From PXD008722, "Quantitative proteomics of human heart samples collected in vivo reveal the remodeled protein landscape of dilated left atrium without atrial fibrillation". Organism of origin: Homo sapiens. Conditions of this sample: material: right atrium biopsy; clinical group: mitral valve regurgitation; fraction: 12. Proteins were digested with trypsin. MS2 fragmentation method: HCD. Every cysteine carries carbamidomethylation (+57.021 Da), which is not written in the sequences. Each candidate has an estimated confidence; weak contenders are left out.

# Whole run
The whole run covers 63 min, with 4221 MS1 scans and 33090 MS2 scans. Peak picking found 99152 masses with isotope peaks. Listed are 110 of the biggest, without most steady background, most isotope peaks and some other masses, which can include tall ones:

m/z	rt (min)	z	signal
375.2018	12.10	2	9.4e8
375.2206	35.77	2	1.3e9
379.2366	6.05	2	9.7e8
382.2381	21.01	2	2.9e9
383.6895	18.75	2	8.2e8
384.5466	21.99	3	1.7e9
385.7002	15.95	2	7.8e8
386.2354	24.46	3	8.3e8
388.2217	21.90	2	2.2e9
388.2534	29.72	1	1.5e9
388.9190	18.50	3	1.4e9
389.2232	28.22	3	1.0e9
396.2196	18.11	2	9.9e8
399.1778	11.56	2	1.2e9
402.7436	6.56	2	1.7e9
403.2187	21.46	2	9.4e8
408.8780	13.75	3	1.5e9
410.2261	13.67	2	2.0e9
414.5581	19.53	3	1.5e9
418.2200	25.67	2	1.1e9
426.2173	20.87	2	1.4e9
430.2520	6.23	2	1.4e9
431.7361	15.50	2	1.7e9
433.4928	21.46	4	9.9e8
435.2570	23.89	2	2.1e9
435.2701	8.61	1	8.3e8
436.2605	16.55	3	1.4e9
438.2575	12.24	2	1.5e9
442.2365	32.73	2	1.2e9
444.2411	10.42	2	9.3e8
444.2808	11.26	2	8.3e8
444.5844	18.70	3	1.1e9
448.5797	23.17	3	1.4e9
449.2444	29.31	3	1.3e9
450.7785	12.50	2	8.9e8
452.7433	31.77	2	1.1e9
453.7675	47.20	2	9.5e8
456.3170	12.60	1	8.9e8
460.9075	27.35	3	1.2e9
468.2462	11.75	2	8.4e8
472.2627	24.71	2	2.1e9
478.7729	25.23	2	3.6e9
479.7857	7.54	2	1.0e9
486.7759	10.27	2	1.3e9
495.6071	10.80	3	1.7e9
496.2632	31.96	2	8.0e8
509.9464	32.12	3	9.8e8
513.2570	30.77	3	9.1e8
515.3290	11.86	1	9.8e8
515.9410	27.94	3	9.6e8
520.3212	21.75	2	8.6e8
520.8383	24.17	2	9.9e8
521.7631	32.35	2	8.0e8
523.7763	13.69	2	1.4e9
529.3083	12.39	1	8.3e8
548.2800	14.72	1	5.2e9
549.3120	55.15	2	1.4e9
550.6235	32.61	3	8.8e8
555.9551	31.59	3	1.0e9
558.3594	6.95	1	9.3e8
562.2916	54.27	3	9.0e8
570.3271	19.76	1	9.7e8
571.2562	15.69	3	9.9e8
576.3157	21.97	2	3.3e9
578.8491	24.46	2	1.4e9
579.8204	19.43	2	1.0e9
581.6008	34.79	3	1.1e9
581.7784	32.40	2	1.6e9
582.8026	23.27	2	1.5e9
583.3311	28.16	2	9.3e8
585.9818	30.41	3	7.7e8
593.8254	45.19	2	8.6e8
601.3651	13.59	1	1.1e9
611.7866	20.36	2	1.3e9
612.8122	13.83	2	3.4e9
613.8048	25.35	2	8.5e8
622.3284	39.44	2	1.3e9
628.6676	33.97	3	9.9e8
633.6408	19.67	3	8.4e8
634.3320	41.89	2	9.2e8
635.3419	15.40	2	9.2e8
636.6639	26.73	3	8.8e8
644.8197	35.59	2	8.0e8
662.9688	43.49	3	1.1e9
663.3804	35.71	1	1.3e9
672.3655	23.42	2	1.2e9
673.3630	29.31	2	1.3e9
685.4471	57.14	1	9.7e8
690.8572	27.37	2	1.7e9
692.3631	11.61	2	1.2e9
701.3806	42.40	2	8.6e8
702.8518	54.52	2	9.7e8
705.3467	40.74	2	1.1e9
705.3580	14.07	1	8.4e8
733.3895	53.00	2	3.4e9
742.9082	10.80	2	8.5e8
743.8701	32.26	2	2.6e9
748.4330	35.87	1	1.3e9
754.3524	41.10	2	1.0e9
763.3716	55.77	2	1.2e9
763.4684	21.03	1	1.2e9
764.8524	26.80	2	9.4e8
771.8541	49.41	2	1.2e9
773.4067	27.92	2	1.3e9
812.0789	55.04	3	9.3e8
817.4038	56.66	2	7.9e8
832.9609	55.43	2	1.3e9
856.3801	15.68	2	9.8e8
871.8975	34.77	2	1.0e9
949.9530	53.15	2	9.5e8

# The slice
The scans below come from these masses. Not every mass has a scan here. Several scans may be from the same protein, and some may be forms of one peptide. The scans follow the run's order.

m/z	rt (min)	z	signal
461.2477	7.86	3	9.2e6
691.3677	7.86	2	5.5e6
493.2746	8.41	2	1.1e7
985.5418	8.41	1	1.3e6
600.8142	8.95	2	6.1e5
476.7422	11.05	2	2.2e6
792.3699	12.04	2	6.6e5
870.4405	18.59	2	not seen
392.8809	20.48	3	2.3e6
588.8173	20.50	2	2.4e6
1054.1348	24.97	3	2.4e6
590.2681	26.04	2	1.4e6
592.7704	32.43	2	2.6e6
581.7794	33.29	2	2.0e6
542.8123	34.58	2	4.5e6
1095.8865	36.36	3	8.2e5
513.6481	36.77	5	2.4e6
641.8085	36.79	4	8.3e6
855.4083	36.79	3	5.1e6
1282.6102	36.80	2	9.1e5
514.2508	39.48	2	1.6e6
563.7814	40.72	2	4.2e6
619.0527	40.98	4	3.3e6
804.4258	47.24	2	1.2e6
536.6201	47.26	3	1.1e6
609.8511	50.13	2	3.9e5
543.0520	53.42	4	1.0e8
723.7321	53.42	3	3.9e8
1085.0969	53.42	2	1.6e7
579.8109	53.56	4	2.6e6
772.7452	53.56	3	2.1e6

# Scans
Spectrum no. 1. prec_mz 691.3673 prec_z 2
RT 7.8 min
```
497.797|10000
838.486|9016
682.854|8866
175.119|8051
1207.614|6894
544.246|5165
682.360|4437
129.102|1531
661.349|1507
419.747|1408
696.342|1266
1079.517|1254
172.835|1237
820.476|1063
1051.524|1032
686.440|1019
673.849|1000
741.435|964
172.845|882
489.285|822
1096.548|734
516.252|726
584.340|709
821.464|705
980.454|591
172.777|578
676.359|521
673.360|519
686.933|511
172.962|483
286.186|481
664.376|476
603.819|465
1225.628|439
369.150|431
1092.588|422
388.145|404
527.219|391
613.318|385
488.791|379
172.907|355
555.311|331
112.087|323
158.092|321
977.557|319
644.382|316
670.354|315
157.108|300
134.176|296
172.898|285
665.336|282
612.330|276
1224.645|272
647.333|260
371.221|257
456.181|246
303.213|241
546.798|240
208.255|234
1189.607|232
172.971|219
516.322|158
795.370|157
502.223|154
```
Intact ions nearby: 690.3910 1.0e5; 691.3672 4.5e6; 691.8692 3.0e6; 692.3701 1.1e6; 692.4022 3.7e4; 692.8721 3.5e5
Sequence: ASNDRPPGAGGVKR
Reliability: 99%
Competing matches: n/a
From: Adenylosuccinate synthetase isozyme 1 (ADSS1, Q8N142)
Ion assignments:
- 175.119: y1 +R
- 303.213: y2 +K
- 516.322: y5 +GGV
- 644.382: y7 +GA
- 741.435: y8 +P
- 371.221: y8^2
- 838.486: y9 +P
- 419.747: y9^2
- 497.797: y10^2 +R
- 555.311: y11^2 +D
- 612.330: y12^2 +N
- 388.145: b4
- 544.246: b5 +R
- 795.370: b8 +PPG
- 980.454: b11 +AGG
- 1079.517: b12 +V
- 1207.614: b13 +K
- 157.108: y1-H2O
- 158.092: y1-NH3
- 286.186: y2-NH3
- 821.464: y9-NH3
- 977.557: y10-NH3
- 489.285: y10-NH3^2
- 1092.588: y11-NH3
- 546.798: y11-NH3^2
- 603.819: y12-NH3^2
- 647.333: y13-NH3^2
- 527.219: b5-NH3
- 1189.607: b13-H2O
- 516.252: a5
- 1051.524: a12
- 682.360: p-H2O^2
- 682.854: p-NH3^2
- 112.087: immonium R-NH3

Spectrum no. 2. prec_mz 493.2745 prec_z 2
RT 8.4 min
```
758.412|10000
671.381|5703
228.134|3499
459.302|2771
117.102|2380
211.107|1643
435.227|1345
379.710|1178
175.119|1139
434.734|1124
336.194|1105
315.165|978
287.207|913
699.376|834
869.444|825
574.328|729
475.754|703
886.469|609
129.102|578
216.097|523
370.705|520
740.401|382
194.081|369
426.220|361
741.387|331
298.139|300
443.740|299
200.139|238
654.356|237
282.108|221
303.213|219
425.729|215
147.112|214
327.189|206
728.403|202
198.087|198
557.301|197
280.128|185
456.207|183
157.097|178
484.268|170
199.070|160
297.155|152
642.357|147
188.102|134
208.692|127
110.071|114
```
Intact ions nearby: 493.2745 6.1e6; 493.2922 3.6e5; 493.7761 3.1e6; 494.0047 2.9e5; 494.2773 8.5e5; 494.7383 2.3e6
Sequence: VQSPDGVKR
Reliability: 99%
Competing matches: n/a
From: Nuclear protein localization protein 4 homolog (NPLOC4, Q8TAT6)
Ion assignments:
- 175.119: y1 +R
- 303.213: y2 +K
- 459.302: y4 +GV
- 574.328: y5 +D
- 671.381: y6 +P
- 336.194: y6^2
- 758.412: y7 +S
- 379.710: y7^2
- 886.469: y8 +Q
- 443.740: y8^2
- 228.134: b2 +VQ
- 315.165: b3 +S
- 557.301: y5-NH3
- 654.356: y6-NH3
- 327.189: y6-H2O^2
- 740.401: y7-H2O
- 741.387: y7-NH3
- 370.705: y7-H2O^2
- 869.444: y8-NH3
- 434.734: y8-H2O^2
- 435.227: y8-NH3^2
- 211.107: b2-NH3
- 297.155: b3-H2O
- 298.139: b3-NH3
- 200.139: a2
- 484.268: p-H2O^2
- 129.102: int(GV-CO)
- 157.097: int(GV)
- 188.102: int(QS-CO)
- 198.087: int(QS-H2O)
- 216.097: int(QS)

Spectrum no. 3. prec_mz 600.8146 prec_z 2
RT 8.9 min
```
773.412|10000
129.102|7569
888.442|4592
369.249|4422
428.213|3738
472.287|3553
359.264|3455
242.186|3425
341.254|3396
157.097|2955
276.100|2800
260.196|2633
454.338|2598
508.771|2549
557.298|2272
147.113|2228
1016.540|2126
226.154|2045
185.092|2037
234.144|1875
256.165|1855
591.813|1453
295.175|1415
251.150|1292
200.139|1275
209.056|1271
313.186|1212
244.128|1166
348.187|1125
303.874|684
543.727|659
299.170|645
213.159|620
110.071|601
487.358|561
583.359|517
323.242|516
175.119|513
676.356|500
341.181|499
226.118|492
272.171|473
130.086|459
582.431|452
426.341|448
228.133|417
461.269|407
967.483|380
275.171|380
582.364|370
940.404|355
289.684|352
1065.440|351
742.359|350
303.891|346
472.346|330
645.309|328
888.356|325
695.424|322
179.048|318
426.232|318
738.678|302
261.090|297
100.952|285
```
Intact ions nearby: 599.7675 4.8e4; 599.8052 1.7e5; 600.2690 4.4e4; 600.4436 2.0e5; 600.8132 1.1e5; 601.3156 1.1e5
Sequence: SPKDPSQLNSK
Reliability: 99%
Competing matches: n/a
From: THUMP domain-containing protein 1 (THUMPD1, Q9NXG2)
Ion assignments:
- 147.113: y1 +K
- 234.144: y2 +S
- 348.187: y3 +N
- 461.269: y4 +L
- 676.356: y6 +SQ
- 773.412: y7 +P
- 888.442: y8 +D
- 1016.540: y9 +K
- 508.771: y9^2
- 557.298: y10^2 +P
- 185.092: b2 +SP
- 313.186: b3 +K
- 428.213: b4 +D
- 967.483: b9
- 129.102: y1-H2O
- 130.086: y1-NH3
- 295.175: b3-H2O
- 157.097: a2
- 591.813: p-H2O^2
- 200.139: int(LN-CO)
- 226.154: int(PK)
- 228.133: int(LN)
- 244.128: int(KD)
- 341.181: int(PKD)
- 426.232: int(PSQL)

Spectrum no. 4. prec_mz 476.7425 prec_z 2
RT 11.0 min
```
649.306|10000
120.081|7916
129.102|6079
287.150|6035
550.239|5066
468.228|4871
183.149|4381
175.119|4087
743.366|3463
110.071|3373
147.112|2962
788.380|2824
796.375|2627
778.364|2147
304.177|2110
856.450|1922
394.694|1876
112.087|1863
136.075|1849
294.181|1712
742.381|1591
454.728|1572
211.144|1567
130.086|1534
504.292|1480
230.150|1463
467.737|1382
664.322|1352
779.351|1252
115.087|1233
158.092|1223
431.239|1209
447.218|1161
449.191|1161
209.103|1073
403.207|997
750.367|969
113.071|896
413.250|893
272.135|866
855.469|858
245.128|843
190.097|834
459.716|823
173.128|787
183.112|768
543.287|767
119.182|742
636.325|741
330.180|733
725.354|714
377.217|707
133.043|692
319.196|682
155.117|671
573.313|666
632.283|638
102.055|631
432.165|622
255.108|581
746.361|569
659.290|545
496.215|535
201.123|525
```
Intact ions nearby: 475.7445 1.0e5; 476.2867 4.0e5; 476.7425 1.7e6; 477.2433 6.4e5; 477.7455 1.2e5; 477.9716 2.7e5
Sequence: FRVTCNR
Reliability: 99%
Competing matches: n/a
From: tRNA (guanine(6)-N(2))-methyltransferase THUMP3 (THUMPD3, Q9BV44)
Ion assignments:
- 175.119: y1 +R
- 449.191: y3 +CN
- 550.239: y4 +T
- 649.306: y5 +V
- 403.207: y6^2 +R
- 304.177: b2 +FR
- 504.292: b4 +VT
- 664.322: b5 +C
- 778.364: b6 +N
- 158.092: y1-NH3
- 272.135: y2-NH3
- 432.165: y3-NH3
- 632.283: y5-NH3
- 788.380: y6-NH3
- 394.694: y6-NH3^2
- 287.150: b2-NH3
- 636.325: a5
- 750.367: a6
- 467.737: p-H2O^2
- 468.228: p-NH3^2
- 173.128: int(VT-CO)
- 183.112: int(VT-H2O)
- 201.123: int(VT)
- 112.087: immonium R-NH3
- 120.081: immonium F
- 133.043: immonium C(cam)

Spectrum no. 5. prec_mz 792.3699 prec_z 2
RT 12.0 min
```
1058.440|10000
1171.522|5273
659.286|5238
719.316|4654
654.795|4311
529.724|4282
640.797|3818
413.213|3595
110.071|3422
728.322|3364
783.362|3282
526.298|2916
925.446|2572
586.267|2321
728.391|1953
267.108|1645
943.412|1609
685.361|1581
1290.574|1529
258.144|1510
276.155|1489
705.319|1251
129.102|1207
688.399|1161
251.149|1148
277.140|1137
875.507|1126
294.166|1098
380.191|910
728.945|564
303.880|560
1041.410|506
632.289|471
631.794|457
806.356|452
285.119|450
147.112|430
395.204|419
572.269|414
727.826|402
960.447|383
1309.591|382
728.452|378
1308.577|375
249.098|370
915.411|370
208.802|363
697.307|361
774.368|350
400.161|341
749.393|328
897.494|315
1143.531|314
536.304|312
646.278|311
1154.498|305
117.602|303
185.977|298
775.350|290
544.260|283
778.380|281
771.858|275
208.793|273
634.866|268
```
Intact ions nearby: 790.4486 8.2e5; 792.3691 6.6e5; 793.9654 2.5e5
Sequence: HRYSDFHDLHEK
Reliability: 99%
Competing matches: n/a
From: Nischarin (NISCH, Q9Y2I1)
Ion assignments:
- 147.112: y1 +K
- 276.155: y2 +E
- 413.213: y3 +H
- 526.298: y4 +L
- 778.380: y6 +HD
- 925.446: y7 +F
- 1290.574: y10 +YSD
- 294.166: b2 +HR
- 544.260: b4 +YS
- 659.286: b5 +D
- 806.356: b6 +F
- 943.412: b7 +H
- 1058.440: b8 +D
- 529.724: b8^2
- 1171.522: b9 +L
- 586.267: b9^2
- 1308.577: b10 +H
- 654.795: b10^2
- 719.316: b11^2 +E
- 129.102: y1-H2O
- 258.144: y2-H2O
- 395.204: y3-H2O
- 277.140: b2-NH3
- 1041.410: b8-NH3
- 1154.498: b9-NH3
- 646.278: b10-NH3^2
- 1143.531: a9
- 783.362: p-H2O^2
- 249.098: int(HE-H2O)
- 251.149: int(LH)
- 267.108: int(HE)
- 380.191: int(LHE)
- 400.161: int(DFH)
- 110.071: immonium H
- 1309.591: b10 M+1

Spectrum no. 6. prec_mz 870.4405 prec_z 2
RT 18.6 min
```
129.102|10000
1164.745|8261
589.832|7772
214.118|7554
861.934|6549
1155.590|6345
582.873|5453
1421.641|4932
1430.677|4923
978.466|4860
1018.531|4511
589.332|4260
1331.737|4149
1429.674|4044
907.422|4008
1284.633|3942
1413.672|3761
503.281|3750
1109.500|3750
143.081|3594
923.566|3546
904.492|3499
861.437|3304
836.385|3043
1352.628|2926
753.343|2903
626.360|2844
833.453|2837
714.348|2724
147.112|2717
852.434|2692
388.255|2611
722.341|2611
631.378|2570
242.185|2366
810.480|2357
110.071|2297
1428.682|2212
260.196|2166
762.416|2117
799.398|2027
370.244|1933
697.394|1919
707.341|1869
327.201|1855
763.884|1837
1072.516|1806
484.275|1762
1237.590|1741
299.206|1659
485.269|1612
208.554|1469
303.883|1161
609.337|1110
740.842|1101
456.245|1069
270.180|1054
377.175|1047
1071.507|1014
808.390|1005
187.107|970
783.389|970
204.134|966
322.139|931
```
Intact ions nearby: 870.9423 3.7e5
Sequence: AAALEEHNAAMKDQLK
Reliability: 99%
Competing matches: n/a
From: Hamartin (TSC1, Q92574)
Ion assignments:
- 147.112: y1 +K
- 260.196: y2 +L
- 388.255: y3 +Q
- 503.281: y4 +D
- 631.378: y5 +K
- 762.416: y6 +M
- 833.453: y7 +A
- 904.492: y8 +A
- 1018.531: y9 +N
- 1155.590: y10 +H
- 1284.633: y11 +E
- 1413.672: y12 +E
- 707.341: y12^2
- 763.884: y13^2 +L
- 799.398: y14^2 +A
- 143.081: b2 +AA
- 214.118: b3 +A
- 327.201: b4 +L
- 456.245: b5 +E
- 722.341: b7 +EH
- 836.385: b8 +N
- 907.422: b9 +A
- 978.466: b10 +A
- 1109.500: b11 +M
- 1237.590: b12 +K
- 1352.628: b13 +D
- 740.842: b14^2 +Q
- 129.102: y1-H2O
- 242.185: y2-H2O
- 370.244: y3-H2O
- 485.269: y4-H2O
- 299.206: a4
- 808.390: a8
- 861.437: p-H2O^2
- 110.071: immonium H
- 861.934: p-H2O^2 M+1

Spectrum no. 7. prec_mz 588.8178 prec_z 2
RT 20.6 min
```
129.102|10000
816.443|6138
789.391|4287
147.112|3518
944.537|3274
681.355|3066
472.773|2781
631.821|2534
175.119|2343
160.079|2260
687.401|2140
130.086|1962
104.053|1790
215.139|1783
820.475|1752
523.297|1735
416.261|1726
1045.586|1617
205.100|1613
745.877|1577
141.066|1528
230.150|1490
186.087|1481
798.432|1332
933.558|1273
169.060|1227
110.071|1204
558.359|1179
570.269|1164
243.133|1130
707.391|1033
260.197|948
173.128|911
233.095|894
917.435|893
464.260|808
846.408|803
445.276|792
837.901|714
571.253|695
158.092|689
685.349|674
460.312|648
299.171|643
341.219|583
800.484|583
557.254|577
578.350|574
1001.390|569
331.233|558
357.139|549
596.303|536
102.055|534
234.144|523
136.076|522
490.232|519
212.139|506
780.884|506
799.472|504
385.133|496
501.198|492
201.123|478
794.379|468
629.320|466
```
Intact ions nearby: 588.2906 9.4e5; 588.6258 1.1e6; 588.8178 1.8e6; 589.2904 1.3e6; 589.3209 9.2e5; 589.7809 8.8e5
Sequence: MTKEELNALK
Reliability: 99%
Competing matches: n/a
From: Isoform 4 of Leucine-rich repeat flightless-interacting protein 1 (LRRFIP1, Q32MZ4-4) (or a close relative)
Ion assignments:
- 147.112: y1 +K
- 260.197: y2 +L
- 331.233: y3 +A
- 445.276: y4 +N
- 558.359: y5 +L
- 687.401: y6 +E
- 816.443: y7 +E
- 944.537: y8 +K
- 472.773: y8^2
- 1045.586: y9 +T
- 523.297: y9^2
- 233.095: b2 +MT
- 490.232: b4 +KE
- 846.408: b7 +ELN
- 917.435: b8 +A
- 129.102: y1-H2O
- 130.086: y1-NH3
- 798.432: y7-H2O
- 464.260: y8-NH3^2
- 205.100: a2
- 299.171: int(LNA)
- 102.055: immonium E
- 104.053: immonium M

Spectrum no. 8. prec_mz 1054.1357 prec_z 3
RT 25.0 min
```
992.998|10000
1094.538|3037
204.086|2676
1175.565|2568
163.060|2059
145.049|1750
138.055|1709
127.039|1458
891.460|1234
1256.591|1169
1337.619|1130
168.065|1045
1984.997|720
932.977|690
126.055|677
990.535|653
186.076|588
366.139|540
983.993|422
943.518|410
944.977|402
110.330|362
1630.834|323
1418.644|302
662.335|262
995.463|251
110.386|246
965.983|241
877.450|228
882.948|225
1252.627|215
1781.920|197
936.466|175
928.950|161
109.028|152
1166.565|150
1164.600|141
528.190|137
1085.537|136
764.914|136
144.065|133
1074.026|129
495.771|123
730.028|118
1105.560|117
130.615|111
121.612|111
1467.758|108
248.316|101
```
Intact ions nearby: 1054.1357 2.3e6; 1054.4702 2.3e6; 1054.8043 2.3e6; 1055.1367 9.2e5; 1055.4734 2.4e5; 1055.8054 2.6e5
Sequence: TN(HexNAc2Hex6)VSKFDLPNREAYK
Reliability: 90%
Competing matches: n/a
From: Sarcalumenin (SRL, Q86TD4)
Ion assignments:
- 877.450: y7
- 990.535: y8 +L
- 495.771: y8^2
- 1105.560: y9 +D
- 1252.627: y10 +F
- 1467.758: y12 +SK
- 138.055: HexNAc fragment
- 144.065: HexNAc fragment
- 168.065: HexNAc-2H2O
- 186.076: HexNAc-H2O
- 204.086: HexNAc
- 366.139: HexHexNAc
- 528.190: Hex2HexNAc
- 662.335: Y1^3
- 730.028: Y2^3
- 891.460: Y0^2
- 992.998: Y1^2
- 1094.538: Y2^2
- 1175.565: Y3^2
- 1256.591: Y4^2
- 1337.619: Y5^2
- 1781.920: Y0
- 1984.997: Y1

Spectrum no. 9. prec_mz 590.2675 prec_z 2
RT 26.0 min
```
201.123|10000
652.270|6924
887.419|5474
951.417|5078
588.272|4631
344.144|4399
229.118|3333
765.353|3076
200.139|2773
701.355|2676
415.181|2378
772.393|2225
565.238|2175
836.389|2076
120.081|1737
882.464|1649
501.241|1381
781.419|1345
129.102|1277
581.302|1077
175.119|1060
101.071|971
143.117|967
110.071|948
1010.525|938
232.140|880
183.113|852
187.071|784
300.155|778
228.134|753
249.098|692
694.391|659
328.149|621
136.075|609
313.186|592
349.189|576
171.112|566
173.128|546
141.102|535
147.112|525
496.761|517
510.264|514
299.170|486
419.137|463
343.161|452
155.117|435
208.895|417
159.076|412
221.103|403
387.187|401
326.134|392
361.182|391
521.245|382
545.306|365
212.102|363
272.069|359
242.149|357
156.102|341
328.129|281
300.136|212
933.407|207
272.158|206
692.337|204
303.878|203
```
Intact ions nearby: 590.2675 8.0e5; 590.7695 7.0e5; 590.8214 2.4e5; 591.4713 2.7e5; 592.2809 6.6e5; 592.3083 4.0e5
Sequence: N(deam)IDALSGM(ox)EGR
Reliability: 98%
Competing matches: n/a
From: Troponin I, cardiac muscle (TNNI3, P19429)
Ion assignments:
- 175.119: y1 +R
- 232.140: y2 +G
- 361.182: y3 +E
- 565.238: y5 +GM(ox)
- 652.270: y6 +S
- 765.353: y7 +L
- 836.389: y8 +A
- 951.417: y9 +D
- 229.118: b2 +N(deam)I
- 344.144: b3 +D
- 415.181: b4 +A
- 501.241: y5-CH4SO
- 588.272: y6-CH4SO
- 701.355: y7-CH4SO
- 772.393: y8-CH4SO
- 887.419: y9-CH4SO
- 933.407: y9-H2O
- 326.134: b3-H2O
- 201.123: a2
- 387.187: a4
- 159.076: int(DA-CO)
- 187.071: int(DA)
- 272.158: int(ALS)
- 300.155: int(IDA)

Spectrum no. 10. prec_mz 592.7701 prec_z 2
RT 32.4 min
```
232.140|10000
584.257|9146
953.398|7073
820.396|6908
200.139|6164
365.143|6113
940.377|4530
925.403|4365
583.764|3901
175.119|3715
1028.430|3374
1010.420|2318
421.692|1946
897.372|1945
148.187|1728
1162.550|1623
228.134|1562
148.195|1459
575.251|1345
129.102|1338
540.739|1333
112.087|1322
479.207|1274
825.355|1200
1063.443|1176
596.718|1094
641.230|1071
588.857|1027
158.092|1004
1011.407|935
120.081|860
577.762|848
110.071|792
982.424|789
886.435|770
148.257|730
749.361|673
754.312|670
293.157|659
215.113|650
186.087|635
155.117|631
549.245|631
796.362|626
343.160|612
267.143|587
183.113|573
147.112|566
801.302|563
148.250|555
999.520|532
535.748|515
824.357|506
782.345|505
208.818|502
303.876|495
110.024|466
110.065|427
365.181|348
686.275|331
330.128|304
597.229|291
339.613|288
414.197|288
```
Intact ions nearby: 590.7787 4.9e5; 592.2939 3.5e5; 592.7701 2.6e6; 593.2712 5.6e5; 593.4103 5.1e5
Sequence: NIDALSGMEGR plus a sodium ion in place of a proton (+21.982 Da), site not determined
Reliability: 90%
Competing matches: n/a
From: Troponin I, cardiac muscle (TNNI3, P19429)
Ion assignments:
- 175.119: y1 +R
- 232.140: y2 +G
- 549.245: y5 +GME
- 749.361: y7 +LS
- 820.396: y8 +A
- 479.207: y9^2 +D(na)
- 535.748: y10^2 +I
- 228.134: b2 +NI
- 365.143: b3 +D(na)
- 824.357: b8
- 953.398: b9 +E
- 1010.420: b10 +G
- 158.092: y1-NH3
- 215.113: y2-NH3
- 940.377: y9-NH3
- 200.139: a2
- 796.362: a8
- 925.403: a9
- 982.424: a10
- 583.764: p-H2O^2
- 584.257: p-NH3^2
- 112.087: immonium R-NH3

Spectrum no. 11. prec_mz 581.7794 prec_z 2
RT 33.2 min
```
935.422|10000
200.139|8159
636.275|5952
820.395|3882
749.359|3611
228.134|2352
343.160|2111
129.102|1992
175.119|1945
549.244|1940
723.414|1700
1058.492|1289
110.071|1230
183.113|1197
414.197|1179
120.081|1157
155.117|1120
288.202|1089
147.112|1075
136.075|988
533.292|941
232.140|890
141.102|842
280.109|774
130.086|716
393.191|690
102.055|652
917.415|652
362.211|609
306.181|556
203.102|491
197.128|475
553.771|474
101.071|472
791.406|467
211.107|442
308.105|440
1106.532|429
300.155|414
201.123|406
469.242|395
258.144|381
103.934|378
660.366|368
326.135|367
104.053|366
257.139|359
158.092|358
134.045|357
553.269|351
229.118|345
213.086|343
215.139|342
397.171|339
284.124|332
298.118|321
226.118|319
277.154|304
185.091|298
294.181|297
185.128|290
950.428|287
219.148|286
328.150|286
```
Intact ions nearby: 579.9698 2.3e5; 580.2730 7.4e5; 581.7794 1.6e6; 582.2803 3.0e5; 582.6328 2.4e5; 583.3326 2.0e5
Relative to scan 10, this peptide measures about 21.98 Da lighter. Shared peaks include that scan's b2, y1, y2, y5, y7 and y8. Shifted by that mass: that scan's b3 to 343.160.
Sequence: NIDALSGMEGR
Reliability: 99%
Competing matches: n/a
From: Troponin I, cardiac muscle (TNNI3, P19429)
Ion assignments:
- 175.119: y1 +R
- 232.140: y2 +G
- 549.244: y5 +GME
- 636.275: y6 +S
- 749.359: y7 +L
- 820.395: y8 +A
- 935.422: y9 +D
- 228.134: b2 +NI
- 343.160: b3 +D
- 414.197: b4 +A
- 158.092: y1-NH3
- 917.415: y9-H2O
- 211.107: b2-NH3
- 326.135: b3-NH3
- 397.171: b4-NH3
- 200.139: a2
- 183.113: int(LS-H2O)
- 185.128: int(AL)
- 201.123: int(LS)
- 229.118: int(ID)
- 258.144: int(LSG)
- 300.155: int(IDA)
- 102.055: immonium E
- 104.053: immonium M

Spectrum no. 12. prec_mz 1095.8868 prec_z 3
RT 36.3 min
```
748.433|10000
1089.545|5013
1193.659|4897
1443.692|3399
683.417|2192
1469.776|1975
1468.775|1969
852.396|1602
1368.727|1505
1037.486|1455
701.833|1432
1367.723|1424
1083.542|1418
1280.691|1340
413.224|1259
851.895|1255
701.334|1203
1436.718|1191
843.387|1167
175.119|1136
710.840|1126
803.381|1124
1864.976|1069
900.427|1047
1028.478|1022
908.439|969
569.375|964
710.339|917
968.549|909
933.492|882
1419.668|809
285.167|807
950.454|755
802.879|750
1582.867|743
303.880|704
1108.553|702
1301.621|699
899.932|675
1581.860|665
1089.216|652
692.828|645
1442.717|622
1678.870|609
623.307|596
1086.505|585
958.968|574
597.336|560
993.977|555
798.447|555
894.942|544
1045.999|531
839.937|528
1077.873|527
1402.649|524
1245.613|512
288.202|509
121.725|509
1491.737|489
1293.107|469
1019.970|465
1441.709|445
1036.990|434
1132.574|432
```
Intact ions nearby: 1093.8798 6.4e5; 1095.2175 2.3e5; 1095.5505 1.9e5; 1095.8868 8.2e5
Sequence: QRQPPGTQQSHSSPGEITSSPQGLDNPALLR selected as M+2
Reliability: 99%
Competing matches: n/a
From: Protein DDI1 homolog 2 (DDI2, Q5TDH0)
Ion assignments:
- 175.119: y1 +R
- 288.202: y2 +L
- 569.375: y5 +PAL
- 683.417: y6 +N
- 798.447: y7 +D
- 968.549: y9 +GL
- 1193.659: y11 +PQ
- 597.336: y11^2
- 1280.691: y12 +S
- 1367.723: y13 +S
- 1468.775: y14 +T
- 1581.860: y15 +I
- 1864.976: y18 +PGE
- 285.167: b2 +QR
- 413.224: b3 +Q
- 1108.553: b10
- 1245.613: b11 +H
- 623.307: b11^2
- 1419.668: b13 +SS
- 710.339: b13^2
- 851.895: b16^2 +PGE
- 908.439: b17^2 +I
- 958.968: b18^2 +T
- 1045.999: b20^2 +SS
- 1491.737: y29-NH3^2
- 1402.649: b13-NH3
- 701.334: b13-H2O^2
- 701.833: b13-NH3^2
- 843.387: b16-NH3^2
- 899.932: b17-NH3^2
- 950.454: b18-NH3^2
- 1036.990: b20-H2O^2
- 1037.486: b20-NH3^2
- 1089.216: p-H2O^3
- 1089.545: p-NH3^3
- 710.840: b13^2 M+1
- 852.396: b16^2 M+1
- 900.427: b17-NH3^2 M+1
- 1368.727: y13 M+1
- 1469.776: y14 M+1
- 1582.867: y15 M+1

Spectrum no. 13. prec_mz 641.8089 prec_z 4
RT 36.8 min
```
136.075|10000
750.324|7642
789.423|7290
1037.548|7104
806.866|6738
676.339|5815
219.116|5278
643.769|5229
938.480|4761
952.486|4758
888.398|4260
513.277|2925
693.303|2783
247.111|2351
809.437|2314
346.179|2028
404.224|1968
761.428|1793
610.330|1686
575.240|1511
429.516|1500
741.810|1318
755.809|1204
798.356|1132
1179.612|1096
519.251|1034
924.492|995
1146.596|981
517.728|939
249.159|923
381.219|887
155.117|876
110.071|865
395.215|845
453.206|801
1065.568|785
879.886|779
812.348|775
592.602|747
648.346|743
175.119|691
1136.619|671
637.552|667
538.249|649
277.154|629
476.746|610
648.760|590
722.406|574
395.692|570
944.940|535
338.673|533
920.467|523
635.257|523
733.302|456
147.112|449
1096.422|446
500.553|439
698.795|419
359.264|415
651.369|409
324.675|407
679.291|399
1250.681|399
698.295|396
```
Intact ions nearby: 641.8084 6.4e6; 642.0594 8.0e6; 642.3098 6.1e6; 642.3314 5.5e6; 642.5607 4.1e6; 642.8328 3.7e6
Sequence: GRGLEYLYLNVHDEDRDDQTR
Reliability: 99%
Competing matches: n/a
From: Cytoplasmic dynein 1 light intermediate chain 1 (DYNC1LI1, Q9Y6G9)
Ion assignments:
- 175.119: y1 +R
- 404.224: y3 +QT
- 519.251: y4 +D
- 395.692: y6^2 +RD
- 453.206: y7^2 +D
- 517.728: y8^2 +E
- 575.240: y9^2 +D
- 643.769: y10^2 +H
- 429.516: y10^3
- 693.303: y11^2 +V
- 750.324: y12^2 +N
- 500.553: y12^3
- 806.866: y13^2 +L
- 538.249: y13^3
- 888.398: y14^2 +Y
- 592.602: y14^3
- 944.940: y15^2 +L
- 513.277: b5
- 676.339: b6 +Y
- 338.673: b6^2
- 789.423: b7 +L
- 395.215: b7^2
- 952.486: b8 +Y
- 476.746: b8^2
- 1065.568: b9 +L
- 1179.612: b10 +N
- 635.257: y10-NH3^2
- 741.810: y12-NH3^2
- 798.356: y13-NH3^2
- 879.886: y14-NH3^2
- 648.346: a6
- 761.428: a7
- 924.492: a8
- 637.552: p-NH3^4
- 249.159: int(YL-CO)
- 277.154: int(YL)
- 110.071: immonium H
- 136.075: immonium Y
Probable co-eluting peptide: M(ox)VVESAYEVIK/2 at m/z 642.33, with y1 147.112, b2 247.111, b3 346.179, y3 359.264, y5 651.369, y6 722.406, y7 809.437, y8 938.480, y9 1037.548, y10 1136.619

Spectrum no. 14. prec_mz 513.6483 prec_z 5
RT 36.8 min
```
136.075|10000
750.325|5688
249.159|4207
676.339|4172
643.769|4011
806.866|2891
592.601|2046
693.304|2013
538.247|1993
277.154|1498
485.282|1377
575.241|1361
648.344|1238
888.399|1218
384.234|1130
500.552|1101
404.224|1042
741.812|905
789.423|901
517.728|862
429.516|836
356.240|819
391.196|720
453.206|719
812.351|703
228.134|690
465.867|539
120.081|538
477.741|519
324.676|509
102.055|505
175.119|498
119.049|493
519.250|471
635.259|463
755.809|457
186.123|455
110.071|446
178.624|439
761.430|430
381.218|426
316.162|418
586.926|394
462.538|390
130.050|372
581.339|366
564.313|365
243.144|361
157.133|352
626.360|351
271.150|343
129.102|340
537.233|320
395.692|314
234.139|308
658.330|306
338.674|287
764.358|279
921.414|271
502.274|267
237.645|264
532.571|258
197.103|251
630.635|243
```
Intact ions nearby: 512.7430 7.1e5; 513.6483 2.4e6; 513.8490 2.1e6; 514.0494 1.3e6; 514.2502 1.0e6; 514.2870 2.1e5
Same neutral mass as scan 13, at another charge and at about the same time. The peaks in common include scan 13's y10^3, y11^2, y12^2, y12^3, y13^2, y13^3, y14^2 and y14^3.
Sequence: GRGLEYLYLNVHDEDRDDQTR
Reliability: 99%
Competing matches: n/a
From: Cytoplasmic dynein 1 light intermediate chain 1 (DYNC1LI1, Q9Y6G9)
Ion assignments:
- 175.119: y1 +R
- 404.224: y3 +QT
- 519.250: y4 +D
- 395.692: y6^2 +RD
- 453.206: y7^2 +D
- 517.728: y8^2 +E
- 575.241: y9^2 +D
- 643.769: y10^2 +H
- 429.516: y10^3
- 693.304: y11^2 +V
- 462.538: y11^3
- 750.325: y12^2 +N
- 500.552: y12^3
- 806.866: y13^2 +L
- 538.247: y13^3
- 888.399: y14^2 +Y
- 592.601: y14^3
- 271.150: b3 +GRG
- 384.234: b4 +L
- 676.339: b6 +EY
- 338.674: b6^2
- 789.423: b7 +L
- 635.259: y10-NH3^2
- 741.812: y12-NH3^2
- 197.103: b2-NH3
- 658.330: b6-H2O
- 356.240: a4
- 648.344: a6
- 761.430: a7
- 228.134: int(LN)
- 249.159: int(YL-CO)
- 277.154: int(YL)
- 391.196: int(YLN)
- 102.055: immonium E
- 110.071: immonium H
- 136.075: immonium Y

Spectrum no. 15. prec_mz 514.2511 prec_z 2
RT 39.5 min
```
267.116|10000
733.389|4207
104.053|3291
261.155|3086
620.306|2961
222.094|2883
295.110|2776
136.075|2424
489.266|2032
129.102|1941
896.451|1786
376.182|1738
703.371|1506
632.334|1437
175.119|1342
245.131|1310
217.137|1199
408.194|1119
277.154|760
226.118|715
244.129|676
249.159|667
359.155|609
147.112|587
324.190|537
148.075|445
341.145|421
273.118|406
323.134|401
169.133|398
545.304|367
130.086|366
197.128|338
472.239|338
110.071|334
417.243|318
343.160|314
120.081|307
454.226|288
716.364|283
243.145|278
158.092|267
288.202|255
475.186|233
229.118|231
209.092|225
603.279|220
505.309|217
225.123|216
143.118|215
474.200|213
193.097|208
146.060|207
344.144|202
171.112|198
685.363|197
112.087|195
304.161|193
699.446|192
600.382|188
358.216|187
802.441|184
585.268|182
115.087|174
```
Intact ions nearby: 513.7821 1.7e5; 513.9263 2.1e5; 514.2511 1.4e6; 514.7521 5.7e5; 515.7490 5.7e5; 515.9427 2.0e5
Sequence: MYLMLDNK
Reliability: 99%
Competing matches: n/a
From: Signal transducer and activator of transcription 1-alpha/beta (STAT1, P42224)
Ion assignments:
- 147.112: y1 +K
- 261.155: y2 +N
- 376.182: y3 +D
- 489.266: y4 +L
- 620.306: y5 +M
- 733.389: y6 +L
- 896.451: y7 +Y
- 295.110: b2 +MY
- 408.194: b3 +L
- 129.102: y1-H2O
- 130.086: y1-NH3
- 243.145: y2-H2O
- 244.129: y2-NH3
- 359.155: y3-NH3
- 472.239: y4-NH3
- 603.279: y5-NH3
- 716.364: y6-NH3
- 267.116: a2
- 217.137: int(LM-CO)
- 229.118: int(LD)
- 245.131: int(LM)
- 249.159: int(YL-CO)
- 277.154: int(YL)
- 343.160: int(LDN)
- 358.216: int(LML)
- 474.200: int(MLDN)
- 104.053: immonium M
- 136.075: immonium Y

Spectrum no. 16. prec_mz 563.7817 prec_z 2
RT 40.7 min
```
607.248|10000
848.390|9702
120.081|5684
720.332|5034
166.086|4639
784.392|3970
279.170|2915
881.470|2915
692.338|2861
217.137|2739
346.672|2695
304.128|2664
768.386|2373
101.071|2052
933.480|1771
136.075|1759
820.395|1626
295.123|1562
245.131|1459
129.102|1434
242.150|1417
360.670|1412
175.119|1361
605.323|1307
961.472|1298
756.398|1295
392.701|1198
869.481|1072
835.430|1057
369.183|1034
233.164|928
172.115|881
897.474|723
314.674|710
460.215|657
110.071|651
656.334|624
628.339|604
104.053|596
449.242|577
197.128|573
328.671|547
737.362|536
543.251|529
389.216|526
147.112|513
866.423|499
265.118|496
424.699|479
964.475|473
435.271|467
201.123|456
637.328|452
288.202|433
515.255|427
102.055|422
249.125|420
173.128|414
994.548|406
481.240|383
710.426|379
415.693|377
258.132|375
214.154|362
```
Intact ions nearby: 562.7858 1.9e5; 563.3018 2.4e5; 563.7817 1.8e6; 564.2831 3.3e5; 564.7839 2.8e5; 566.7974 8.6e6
Sequence: SRESM(ox)IQLF
Reliability: 99%
Competing matches: n/a
From: Adenylosuccinate synthetase isozyme 1 (ADSS1, Q8N142) (or a close relative)
Ion assignments:
- 166.086: y1 +F
- 279.170: y2 +L
- 460.215: b4
- 607.248: b5 +M(ox)
- 304.128: b5^2
- 720.332: b6 +I
- 360.670: b6^2
- 848.390: b7 +Q
- 424.699: b7^2
- 961.472: b8 +L
- 481.240: b8^2
- 389.216: y3-H2O
- 543.251: b5-CH4SO
- 295.123: b5-H2O^2
- 656.334: b6-CH4SO
- 784.392: b7-CH4SO
- 415.693: b7-H2O^2
- 897.474: b8-CH4SO
- 692.338: a6
- 820.395: a7
- 933.480: a8
- 214.154: int(IQ-CO)
- 242.150: int(IQ)
- 101.071: immonium Q
- 102.055: immonium E
- 104.053: immonium M
- 120.081: immonium F
Probable co-eluting peptide: MLLYTEVTR/2 at m/z 563.30, with y1 175.119, b2 245.131, y5 605.323, y6 768.386, y7 881.470, y8 994.548

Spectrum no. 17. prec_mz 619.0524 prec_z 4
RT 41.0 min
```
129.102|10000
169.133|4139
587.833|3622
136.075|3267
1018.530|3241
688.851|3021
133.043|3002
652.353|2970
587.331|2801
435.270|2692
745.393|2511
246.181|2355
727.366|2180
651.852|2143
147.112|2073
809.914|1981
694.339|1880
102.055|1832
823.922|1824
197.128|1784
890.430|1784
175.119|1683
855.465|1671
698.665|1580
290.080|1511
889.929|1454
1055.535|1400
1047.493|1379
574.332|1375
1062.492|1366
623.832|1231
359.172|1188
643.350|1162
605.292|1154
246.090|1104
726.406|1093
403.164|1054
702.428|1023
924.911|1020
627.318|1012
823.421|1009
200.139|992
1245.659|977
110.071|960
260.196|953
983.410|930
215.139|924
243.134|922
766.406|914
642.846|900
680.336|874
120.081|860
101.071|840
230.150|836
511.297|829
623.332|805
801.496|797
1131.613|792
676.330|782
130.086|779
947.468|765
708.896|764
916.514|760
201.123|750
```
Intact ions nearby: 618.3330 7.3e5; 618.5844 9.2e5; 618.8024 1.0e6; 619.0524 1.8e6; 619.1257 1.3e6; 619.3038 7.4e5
Sequence: TKEYTACELMNIYKTDNHLK selected as M+1
Reliability: 99%
Competing matches: n/a
From: Phenylalanine--tRNA ligase beta subunit (FARSB, Q9NSD9)
Ion assignments:
- 147.112: y1 +K
- 260.196: y2 +L
- 511.297: y4 +NH
- 727.366: y6 +TD
- 855.465: y7 +K
- 1018.530: y8 +Y
- 1131.613: y9 +I
- 1245.659: y10 +N
- 623.332: y10^2
- 688.851: y11^2 +M
- 745.393: y12^2 +L
- 809.914: y13^2 +E
- 889.929: y14^2 +C
- 230.150: b2 +TK
- 694.339: b6
- 983.410: b8 +CE
- 129.102: y1-H2O
- 130.086: y1-NH3
- 680.336: y11-NH3^2
- 605.292: b5-H2O
- 676.330: b6-H2O
- 359.172: int(LMN)
- 403.164: int(CEL)
- 102.055: immonium E
- 110.071: immonium H
- 133.043: immonium C(cam)
- 136.075: immonium Y
- 623.832: y10^2 M+1
- 890.430: y14^2 M+1

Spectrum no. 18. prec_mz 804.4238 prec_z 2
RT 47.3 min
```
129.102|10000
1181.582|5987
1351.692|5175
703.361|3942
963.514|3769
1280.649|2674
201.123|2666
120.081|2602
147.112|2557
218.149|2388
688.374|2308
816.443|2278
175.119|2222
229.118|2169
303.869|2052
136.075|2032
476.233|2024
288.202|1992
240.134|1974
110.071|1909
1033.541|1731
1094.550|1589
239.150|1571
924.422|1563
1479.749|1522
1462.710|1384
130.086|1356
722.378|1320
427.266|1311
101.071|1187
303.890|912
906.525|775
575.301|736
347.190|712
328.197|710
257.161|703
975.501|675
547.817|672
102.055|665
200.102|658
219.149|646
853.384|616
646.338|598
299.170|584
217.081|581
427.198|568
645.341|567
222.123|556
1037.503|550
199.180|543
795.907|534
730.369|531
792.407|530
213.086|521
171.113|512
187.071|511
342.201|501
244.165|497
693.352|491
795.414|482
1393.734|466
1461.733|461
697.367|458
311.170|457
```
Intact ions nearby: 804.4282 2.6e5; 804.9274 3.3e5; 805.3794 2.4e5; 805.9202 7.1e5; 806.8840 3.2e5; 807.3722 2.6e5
Sequence: KQAVSMFLGAVEEAK
Reliability: 99%
Competing matches: n/a
From: Alpha-aminoadipic semialdehyde dehydrogenase (ALDH7A1, P49419)
Ion assignments:
- 147.112: y1 +K
- 218.149: y2 +A
- 347.190: y3 +E
- 476.233: y4 +E
- 575.301: y5 +V
- 646.338: y6 +A
- 703.361: y7 +G
- 816.443: y8 +L
- 963.514: y9 +F
- 1094.550: y10 +M
- 1181.582: y11 +S
- 1280.649: y12 +V
- 1351.692: y13 +A
- 1479.749: y14 +Q
- 257.161: b2 +KQ
- 328.197: b3 +A
- 427.266: b4 +V
- 645.341: b6 +SM
- 792.407: b7 +F
- 1033.541: b10 +LGA
- 1461.733: b14
- 129.102: y1-H2O
- 130.086: y1-NH3
- 201.123: y2-NH3
- 1462.710: y14-NH3
- 239.150: b2-H2O
- 240.134: b2-NH3
- 311.170: b3-NH3
- 795.414: p-H2O^2
- 795.907: p-NH3^2
- 171.113: int(AV)
- 200.102: int(QA)
- 229.118: int(VE)
- 299.170: int(QAV)
- 101.071: immonium Q
- 102.055: immonium E
- 120.081: immonium F

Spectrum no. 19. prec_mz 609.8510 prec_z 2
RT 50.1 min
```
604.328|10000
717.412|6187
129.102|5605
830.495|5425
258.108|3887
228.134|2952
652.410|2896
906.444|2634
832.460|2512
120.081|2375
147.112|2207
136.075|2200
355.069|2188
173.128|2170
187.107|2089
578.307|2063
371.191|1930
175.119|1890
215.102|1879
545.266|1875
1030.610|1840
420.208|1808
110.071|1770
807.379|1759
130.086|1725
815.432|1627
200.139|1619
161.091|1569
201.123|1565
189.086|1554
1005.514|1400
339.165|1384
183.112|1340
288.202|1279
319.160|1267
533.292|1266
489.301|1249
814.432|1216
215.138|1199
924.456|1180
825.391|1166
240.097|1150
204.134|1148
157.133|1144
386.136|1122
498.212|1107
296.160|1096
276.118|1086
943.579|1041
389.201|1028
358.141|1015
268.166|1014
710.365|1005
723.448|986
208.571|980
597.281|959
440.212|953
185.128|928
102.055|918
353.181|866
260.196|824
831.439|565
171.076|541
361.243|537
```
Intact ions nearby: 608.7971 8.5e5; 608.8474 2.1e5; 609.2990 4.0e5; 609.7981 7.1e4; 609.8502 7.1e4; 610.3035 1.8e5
Sequence: TSSIIIALTDGK
Reliability: 99%
Competing matches: n/a
From: Anthrax toxin receptor 2 (ANTXR2, P58335)
Ion assignments:
- 147.112: y1 +K
- 204.134: y2 +G
- 319.160: y3 +D
- 420.208: y4 +T
- 533.292: y5 +L
- 604.328: y6 +A
- 717.412: y7 +I
- 830.495: y8 +I
- 943.579: y9 +I
- 1030.610: y10 +S
- 189.086: b2 +TS
- 276.118: b3 +S
- 389.201: b4 +I
- 129.102: y1-H2O
- 130.086: y1-NH3
- 187.107: y2-NH3
- 171.076: b2-H2O
- 258.108: b3-H2O
- 371.191: b4-H2O
- 161.091: a2
- 157.133: int(IA-CO)
- 173.128: int(SI-CO)
- 183.112: int(SI-H2O)
- 185.128: int(IA)
- 201.123: int(SI)
- 215.138: int(LT)

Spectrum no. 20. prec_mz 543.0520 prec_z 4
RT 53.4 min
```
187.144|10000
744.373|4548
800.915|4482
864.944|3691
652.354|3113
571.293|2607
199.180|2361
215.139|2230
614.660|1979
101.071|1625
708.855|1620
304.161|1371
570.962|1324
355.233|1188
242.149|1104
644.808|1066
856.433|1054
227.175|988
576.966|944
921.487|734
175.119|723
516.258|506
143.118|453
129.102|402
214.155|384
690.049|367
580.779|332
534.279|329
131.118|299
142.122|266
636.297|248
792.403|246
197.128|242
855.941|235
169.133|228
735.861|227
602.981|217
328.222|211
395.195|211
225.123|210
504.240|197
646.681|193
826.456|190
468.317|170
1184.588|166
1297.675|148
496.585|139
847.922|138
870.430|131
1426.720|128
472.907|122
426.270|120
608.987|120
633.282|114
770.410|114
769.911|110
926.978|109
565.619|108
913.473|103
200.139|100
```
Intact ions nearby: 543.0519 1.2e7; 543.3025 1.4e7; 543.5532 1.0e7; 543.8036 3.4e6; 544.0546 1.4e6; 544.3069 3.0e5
Sequence: TLLLQIAKQELEREAEER
Reliability: 99%
Competing matches: n/a
From: Troponin I, cardiac muscle (TNNI3, P19429)
Ion assignments:
- 175.119: y1 +R
- 304.161: y2 +E
- 504.240: y4 +AE
- 633.282: y5 +E
- 395.195: y6^2 +R
- 516.258: y8^2 +LE
- 580.779: y9^2 +E
- 644.808: y10^2 +Q
- 708.855: y11^2 +K
- 472.907: y11^3
- 744.373: y12^2 +A
- 496.585: y12^3
- 800.915: y13^2 +I
- 534.279: y13^3
- 864.944: y14^2 +Q
- 576.966: y14^3
- 921.487: y15^2 +L
- 614.660: y15^3
- 652.354: y16^3 +L
- 690.049: y17^3 +L
- 215.139: b2 +TL
- 328.222: b3 +L
- 636.297: y10-NH3^2
- 735.861: y12-NH3^2
- 792.403: y13-NH3^2
- 855.941: y14-H2O^2
- 856.433: y14-NH3^2
- 197.128: b2-H2O
- 187.144: a2
- 199.180: int(LL-CO)
- 200.139: int(AK)
- 214.155: int(LQ-CO)
- 227.175: int(LL)
- 242.149: int(LQ)
- 355.233: int(LLQ)
- 426.270: int(LQIA)
- 468.317: int(LLLQ)
- 101.071: immonium Q

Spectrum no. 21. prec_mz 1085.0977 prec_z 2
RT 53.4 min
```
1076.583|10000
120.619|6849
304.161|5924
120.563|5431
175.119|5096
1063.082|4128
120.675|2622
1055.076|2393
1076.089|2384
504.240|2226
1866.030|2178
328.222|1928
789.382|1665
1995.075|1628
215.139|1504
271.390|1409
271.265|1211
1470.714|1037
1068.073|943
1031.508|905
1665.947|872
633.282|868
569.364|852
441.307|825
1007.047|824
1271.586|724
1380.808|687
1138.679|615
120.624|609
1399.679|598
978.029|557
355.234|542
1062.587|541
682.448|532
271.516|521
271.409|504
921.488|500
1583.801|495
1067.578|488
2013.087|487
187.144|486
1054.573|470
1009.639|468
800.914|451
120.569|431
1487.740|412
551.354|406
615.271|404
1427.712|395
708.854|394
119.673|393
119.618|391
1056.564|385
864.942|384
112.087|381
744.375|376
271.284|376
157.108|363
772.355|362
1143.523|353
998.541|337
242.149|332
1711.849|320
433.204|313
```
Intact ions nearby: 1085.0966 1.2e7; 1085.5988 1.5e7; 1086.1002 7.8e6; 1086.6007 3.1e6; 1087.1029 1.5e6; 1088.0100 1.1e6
Same neutral mass as scan 20, at another charge and at about the same time. Shared peaks include that scan's y2, y4, y5, y11^2, y12^2, y13^2, y14^2 and y15^2.
Sequence: TLLLQIAKQELEREAEER
Reliability: 99%
Competing matches: n/a
From: Troponin I, cardiac muscle (TNNI3, P19429)
Ion assignments:
- 175.119: y1 +R
- 304.161: y2 +E
- 433.204: y3 +E
- 504.240: y4 +A
- 633.282: y5 +E
- 789.382: y6 +R
- 1031.508: y8 +LE
- 708.854: y11^2 +KQE
- 1487.740: y12 +A
- 744.375: y12^2
- 800.914: y13^2 +I
- 864.942: y14^2 +Q
- 921.488: y15^2 +L
- 978.029: y16^2 +L
- 215.139: b2 +TL
- 328.222: b3 +L
- 441.307: b4 +L
- 569.364: b5 +Q
- 682.448: b6 +I
- 1009.639: b9 +AKQ
- 1138.679: b10 +E
- 1380.808: b12 +LE
- 1665.947: b14 +RE
- 1866.030: b16 +AE
- 1995.075: b17 +E
- 157.108: y1-H2O
- 615.271: y5-H2O
- 772.355: y6-NH3
- 1143.523: y9-NH3
- 1271.586: y10-NH3
- 1399.679: y11-NH3
- 1470.714: y12-NH3
- 1583.801: y13-NH3
- 1711.849: y14-NH3
- 551.354: b5-H2O
- 187.144: a2
- 1076.089: p-H2O^2
- 1076.583: p-NH3^2
- 242.149: int(LQ)
- 355.234: int(LLQ)
- 112.087: immonium R-NH3

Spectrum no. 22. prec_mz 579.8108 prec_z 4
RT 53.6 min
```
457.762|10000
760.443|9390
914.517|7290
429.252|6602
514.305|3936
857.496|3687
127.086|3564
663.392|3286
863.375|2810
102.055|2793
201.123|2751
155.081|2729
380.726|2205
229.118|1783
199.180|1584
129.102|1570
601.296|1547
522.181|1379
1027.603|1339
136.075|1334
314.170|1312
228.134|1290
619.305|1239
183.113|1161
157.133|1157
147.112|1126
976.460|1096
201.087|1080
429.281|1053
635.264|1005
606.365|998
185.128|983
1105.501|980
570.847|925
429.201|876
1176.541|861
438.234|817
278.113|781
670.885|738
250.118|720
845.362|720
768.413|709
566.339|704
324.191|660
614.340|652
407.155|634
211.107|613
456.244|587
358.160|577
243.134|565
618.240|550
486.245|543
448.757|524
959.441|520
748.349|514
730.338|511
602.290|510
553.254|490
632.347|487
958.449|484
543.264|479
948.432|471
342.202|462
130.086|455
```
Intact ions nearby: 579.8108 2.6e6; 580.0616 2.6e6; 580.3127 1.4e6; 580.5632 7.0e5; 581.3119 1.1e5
Sequence: EVINYEDIEALIGPPPHGPKK
Reliability: 99%
Competing matches: n/a
From: Mitochondrial inner membrane m-AAA protease component paraplegin (SPG7, Q9UQ90)
Ion assignments:
- 147.112: y1 +K
- 429.281: y4 +GPK
- 566.339: y5 +H
- 663.392: y6 +P
- 760.443: y7 +P
- 380.726: y7^2
- 857.496: y8 +P
- 429.252: y8^2
- 914.517: y9 +G
- 457.762: y9^2
- 1027.603: y10 +I
- 514.305: y10^2
- 570.847: y11^2 +L
- 606.365: y12^2 +A
- 670.885: y13^2 +E
- 229.118: b2 +EV
- 342.202: b3 +I
- 456.244: b4 +N
- 619.305: b5 +Y
- 748.349: b6 +E
- 863.375: b7 +D
- 976.460: b8 +I
- 1105.501: b9 +E
- 1176.541: b10 +A
- 129.102: y1-H2O
- 130.086: y1-NH3
- 211.107: b2-H2O
- 324.191: b3-H2O
- 438.234: b4-H2O
- 601.296: b5-H2O
- 730.338: b6-H2O
- 845.362: b7-H2O
- 958.449: b8-H2O
- 959.441: b8-NH3
- 102.055: a1
- 201.123: a2
- 127.086: int(GP-CO)
- 155.081: int(GP)
- 157.133: int(AL-CO)
- 185.128: int(AL)
- 201.087: int(EA)
- 228.134: int(IN)
- 243.134: int(IE)
- 250.118: int(NY-CO)
- 278.113: int(NY)
- 314.170: int(IEA)
- 358.160: int(EDI)
- 407.155: int(NYE)
- 486.245: int(PPPHG)
- 522.181: int(NYED)
- 614.340: int(PPHGPK)
- 136.075: immonium Y

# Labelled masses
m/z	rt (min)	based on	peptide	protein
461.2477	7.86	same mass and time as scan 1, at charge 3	ASNDRPPGAGGVKR	ADSS1
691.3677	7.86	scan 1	ASNDRPPGAGGVKR	ADSS1
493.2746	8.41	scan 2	VQSPDGVKR	NPLOC4
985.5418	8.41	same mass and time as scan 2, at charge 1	VQSPDGVKR	NPLOC4
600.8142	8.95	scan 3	SPKDPSQLNSK	THUMPD1
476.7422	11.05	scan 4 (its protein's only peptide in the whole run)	FRVTCNR	THUMPD3 (rests on one peptide)
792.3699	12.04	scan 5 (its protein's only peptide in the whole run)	HRYSDFHDLHEK	NISCH (rests on one peptide)
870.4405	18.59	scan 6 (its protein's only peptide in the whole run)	AAALEEHNAAMKDQLK	TSC1 (rests on one peptide)
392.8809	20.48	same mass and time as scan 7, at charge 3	MTKEELNALK	LRRFIP1 (or a close relative)
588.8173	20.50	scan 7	MTKEELNALK	LRRFIP1 (or a close relative)
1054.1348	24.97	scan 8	TN(HexNAc2Hex6)VSKFDLPNREAYK	SRL
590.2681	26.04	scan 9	N(deam)IDALSGM(ox)EGR	TNNI3
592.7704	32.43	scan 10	NIDALSGMEGR plus a sodium ion in place of a proton (+21.982 Da), site not determined	TNNI3
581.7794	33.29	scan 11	NIDALSGMEGR	TNNI3
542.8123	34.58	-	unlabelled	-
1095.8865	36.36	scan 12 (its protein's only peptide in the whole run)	QRQPPGTQQSHSSPGEITSSPQGLDNPALLR selected as M+2	DDI2 (rests on one peptide)
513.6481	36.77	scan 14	GRGLEYLYLNVHDEDRDDQTR	DYNC1LI1
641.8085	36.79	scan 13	GRGLEYLYLNVHDEDRDDQTR	DYNC1LI1
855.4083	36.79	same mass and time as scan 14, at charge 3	GRGLEYLYLNVHDEDRDDQTR	DYNC1LI1
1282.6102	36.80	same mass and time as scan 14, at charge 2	GRGLEYLYLNVHDEDRDDQTR	DYNC1LI1
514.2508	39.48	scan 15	MYLMLDNK	STAT1
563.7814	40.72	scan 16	SRESM(ox)IQLF	ADSS1 (or a close relative)
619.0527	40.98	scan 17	TKEYTACELMNIYKTDNHLK selected as M+1	FARSB
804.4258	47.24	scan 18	KQAVSMFLGAVEEAK	ALDH7A1
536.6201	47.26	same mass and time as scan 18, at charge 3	KQAVSMFLGAVEEAK	ALDH7A1
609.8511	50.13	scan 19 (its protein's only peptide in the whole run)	TSSIIIALTDGK	ANTXR2 (rests on one peptide)
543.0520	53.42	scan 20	TLLLQIAKQELEREAEER	TNNI3
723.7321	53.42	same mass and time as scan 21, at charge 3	TLLLQIAKQELEREAEER	TNNI3
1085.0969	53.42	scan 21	TLLLQIAKQELEREAEER	TNNI3
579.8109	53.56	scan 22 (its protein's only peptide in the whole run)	EVINYEDIEALIGPPPHGPKK	SPG7 (rests on one peptide)
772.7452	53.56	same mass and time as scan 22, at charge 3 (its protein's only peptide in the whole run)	EVINYEDIEALIGPPPHGPKK	SPG7 (rests on one peptide)

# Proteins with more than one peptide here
- Scans 1 and 16: 2 peptides of Adenylosuccinate synthetase isozyme 1 (ADSS1, Q8N142). These scans cover residues 6-19 and 449-457 of its 457 residues. 1 of the peptides could also come from a close relative.
- Scans 9, 10, 11, 20 and 21: 2 peptides of Troponin I, cardiac muscle (TNNI3, P19429). These scans cover residues 51-68 and 194-204 of its 210 residues.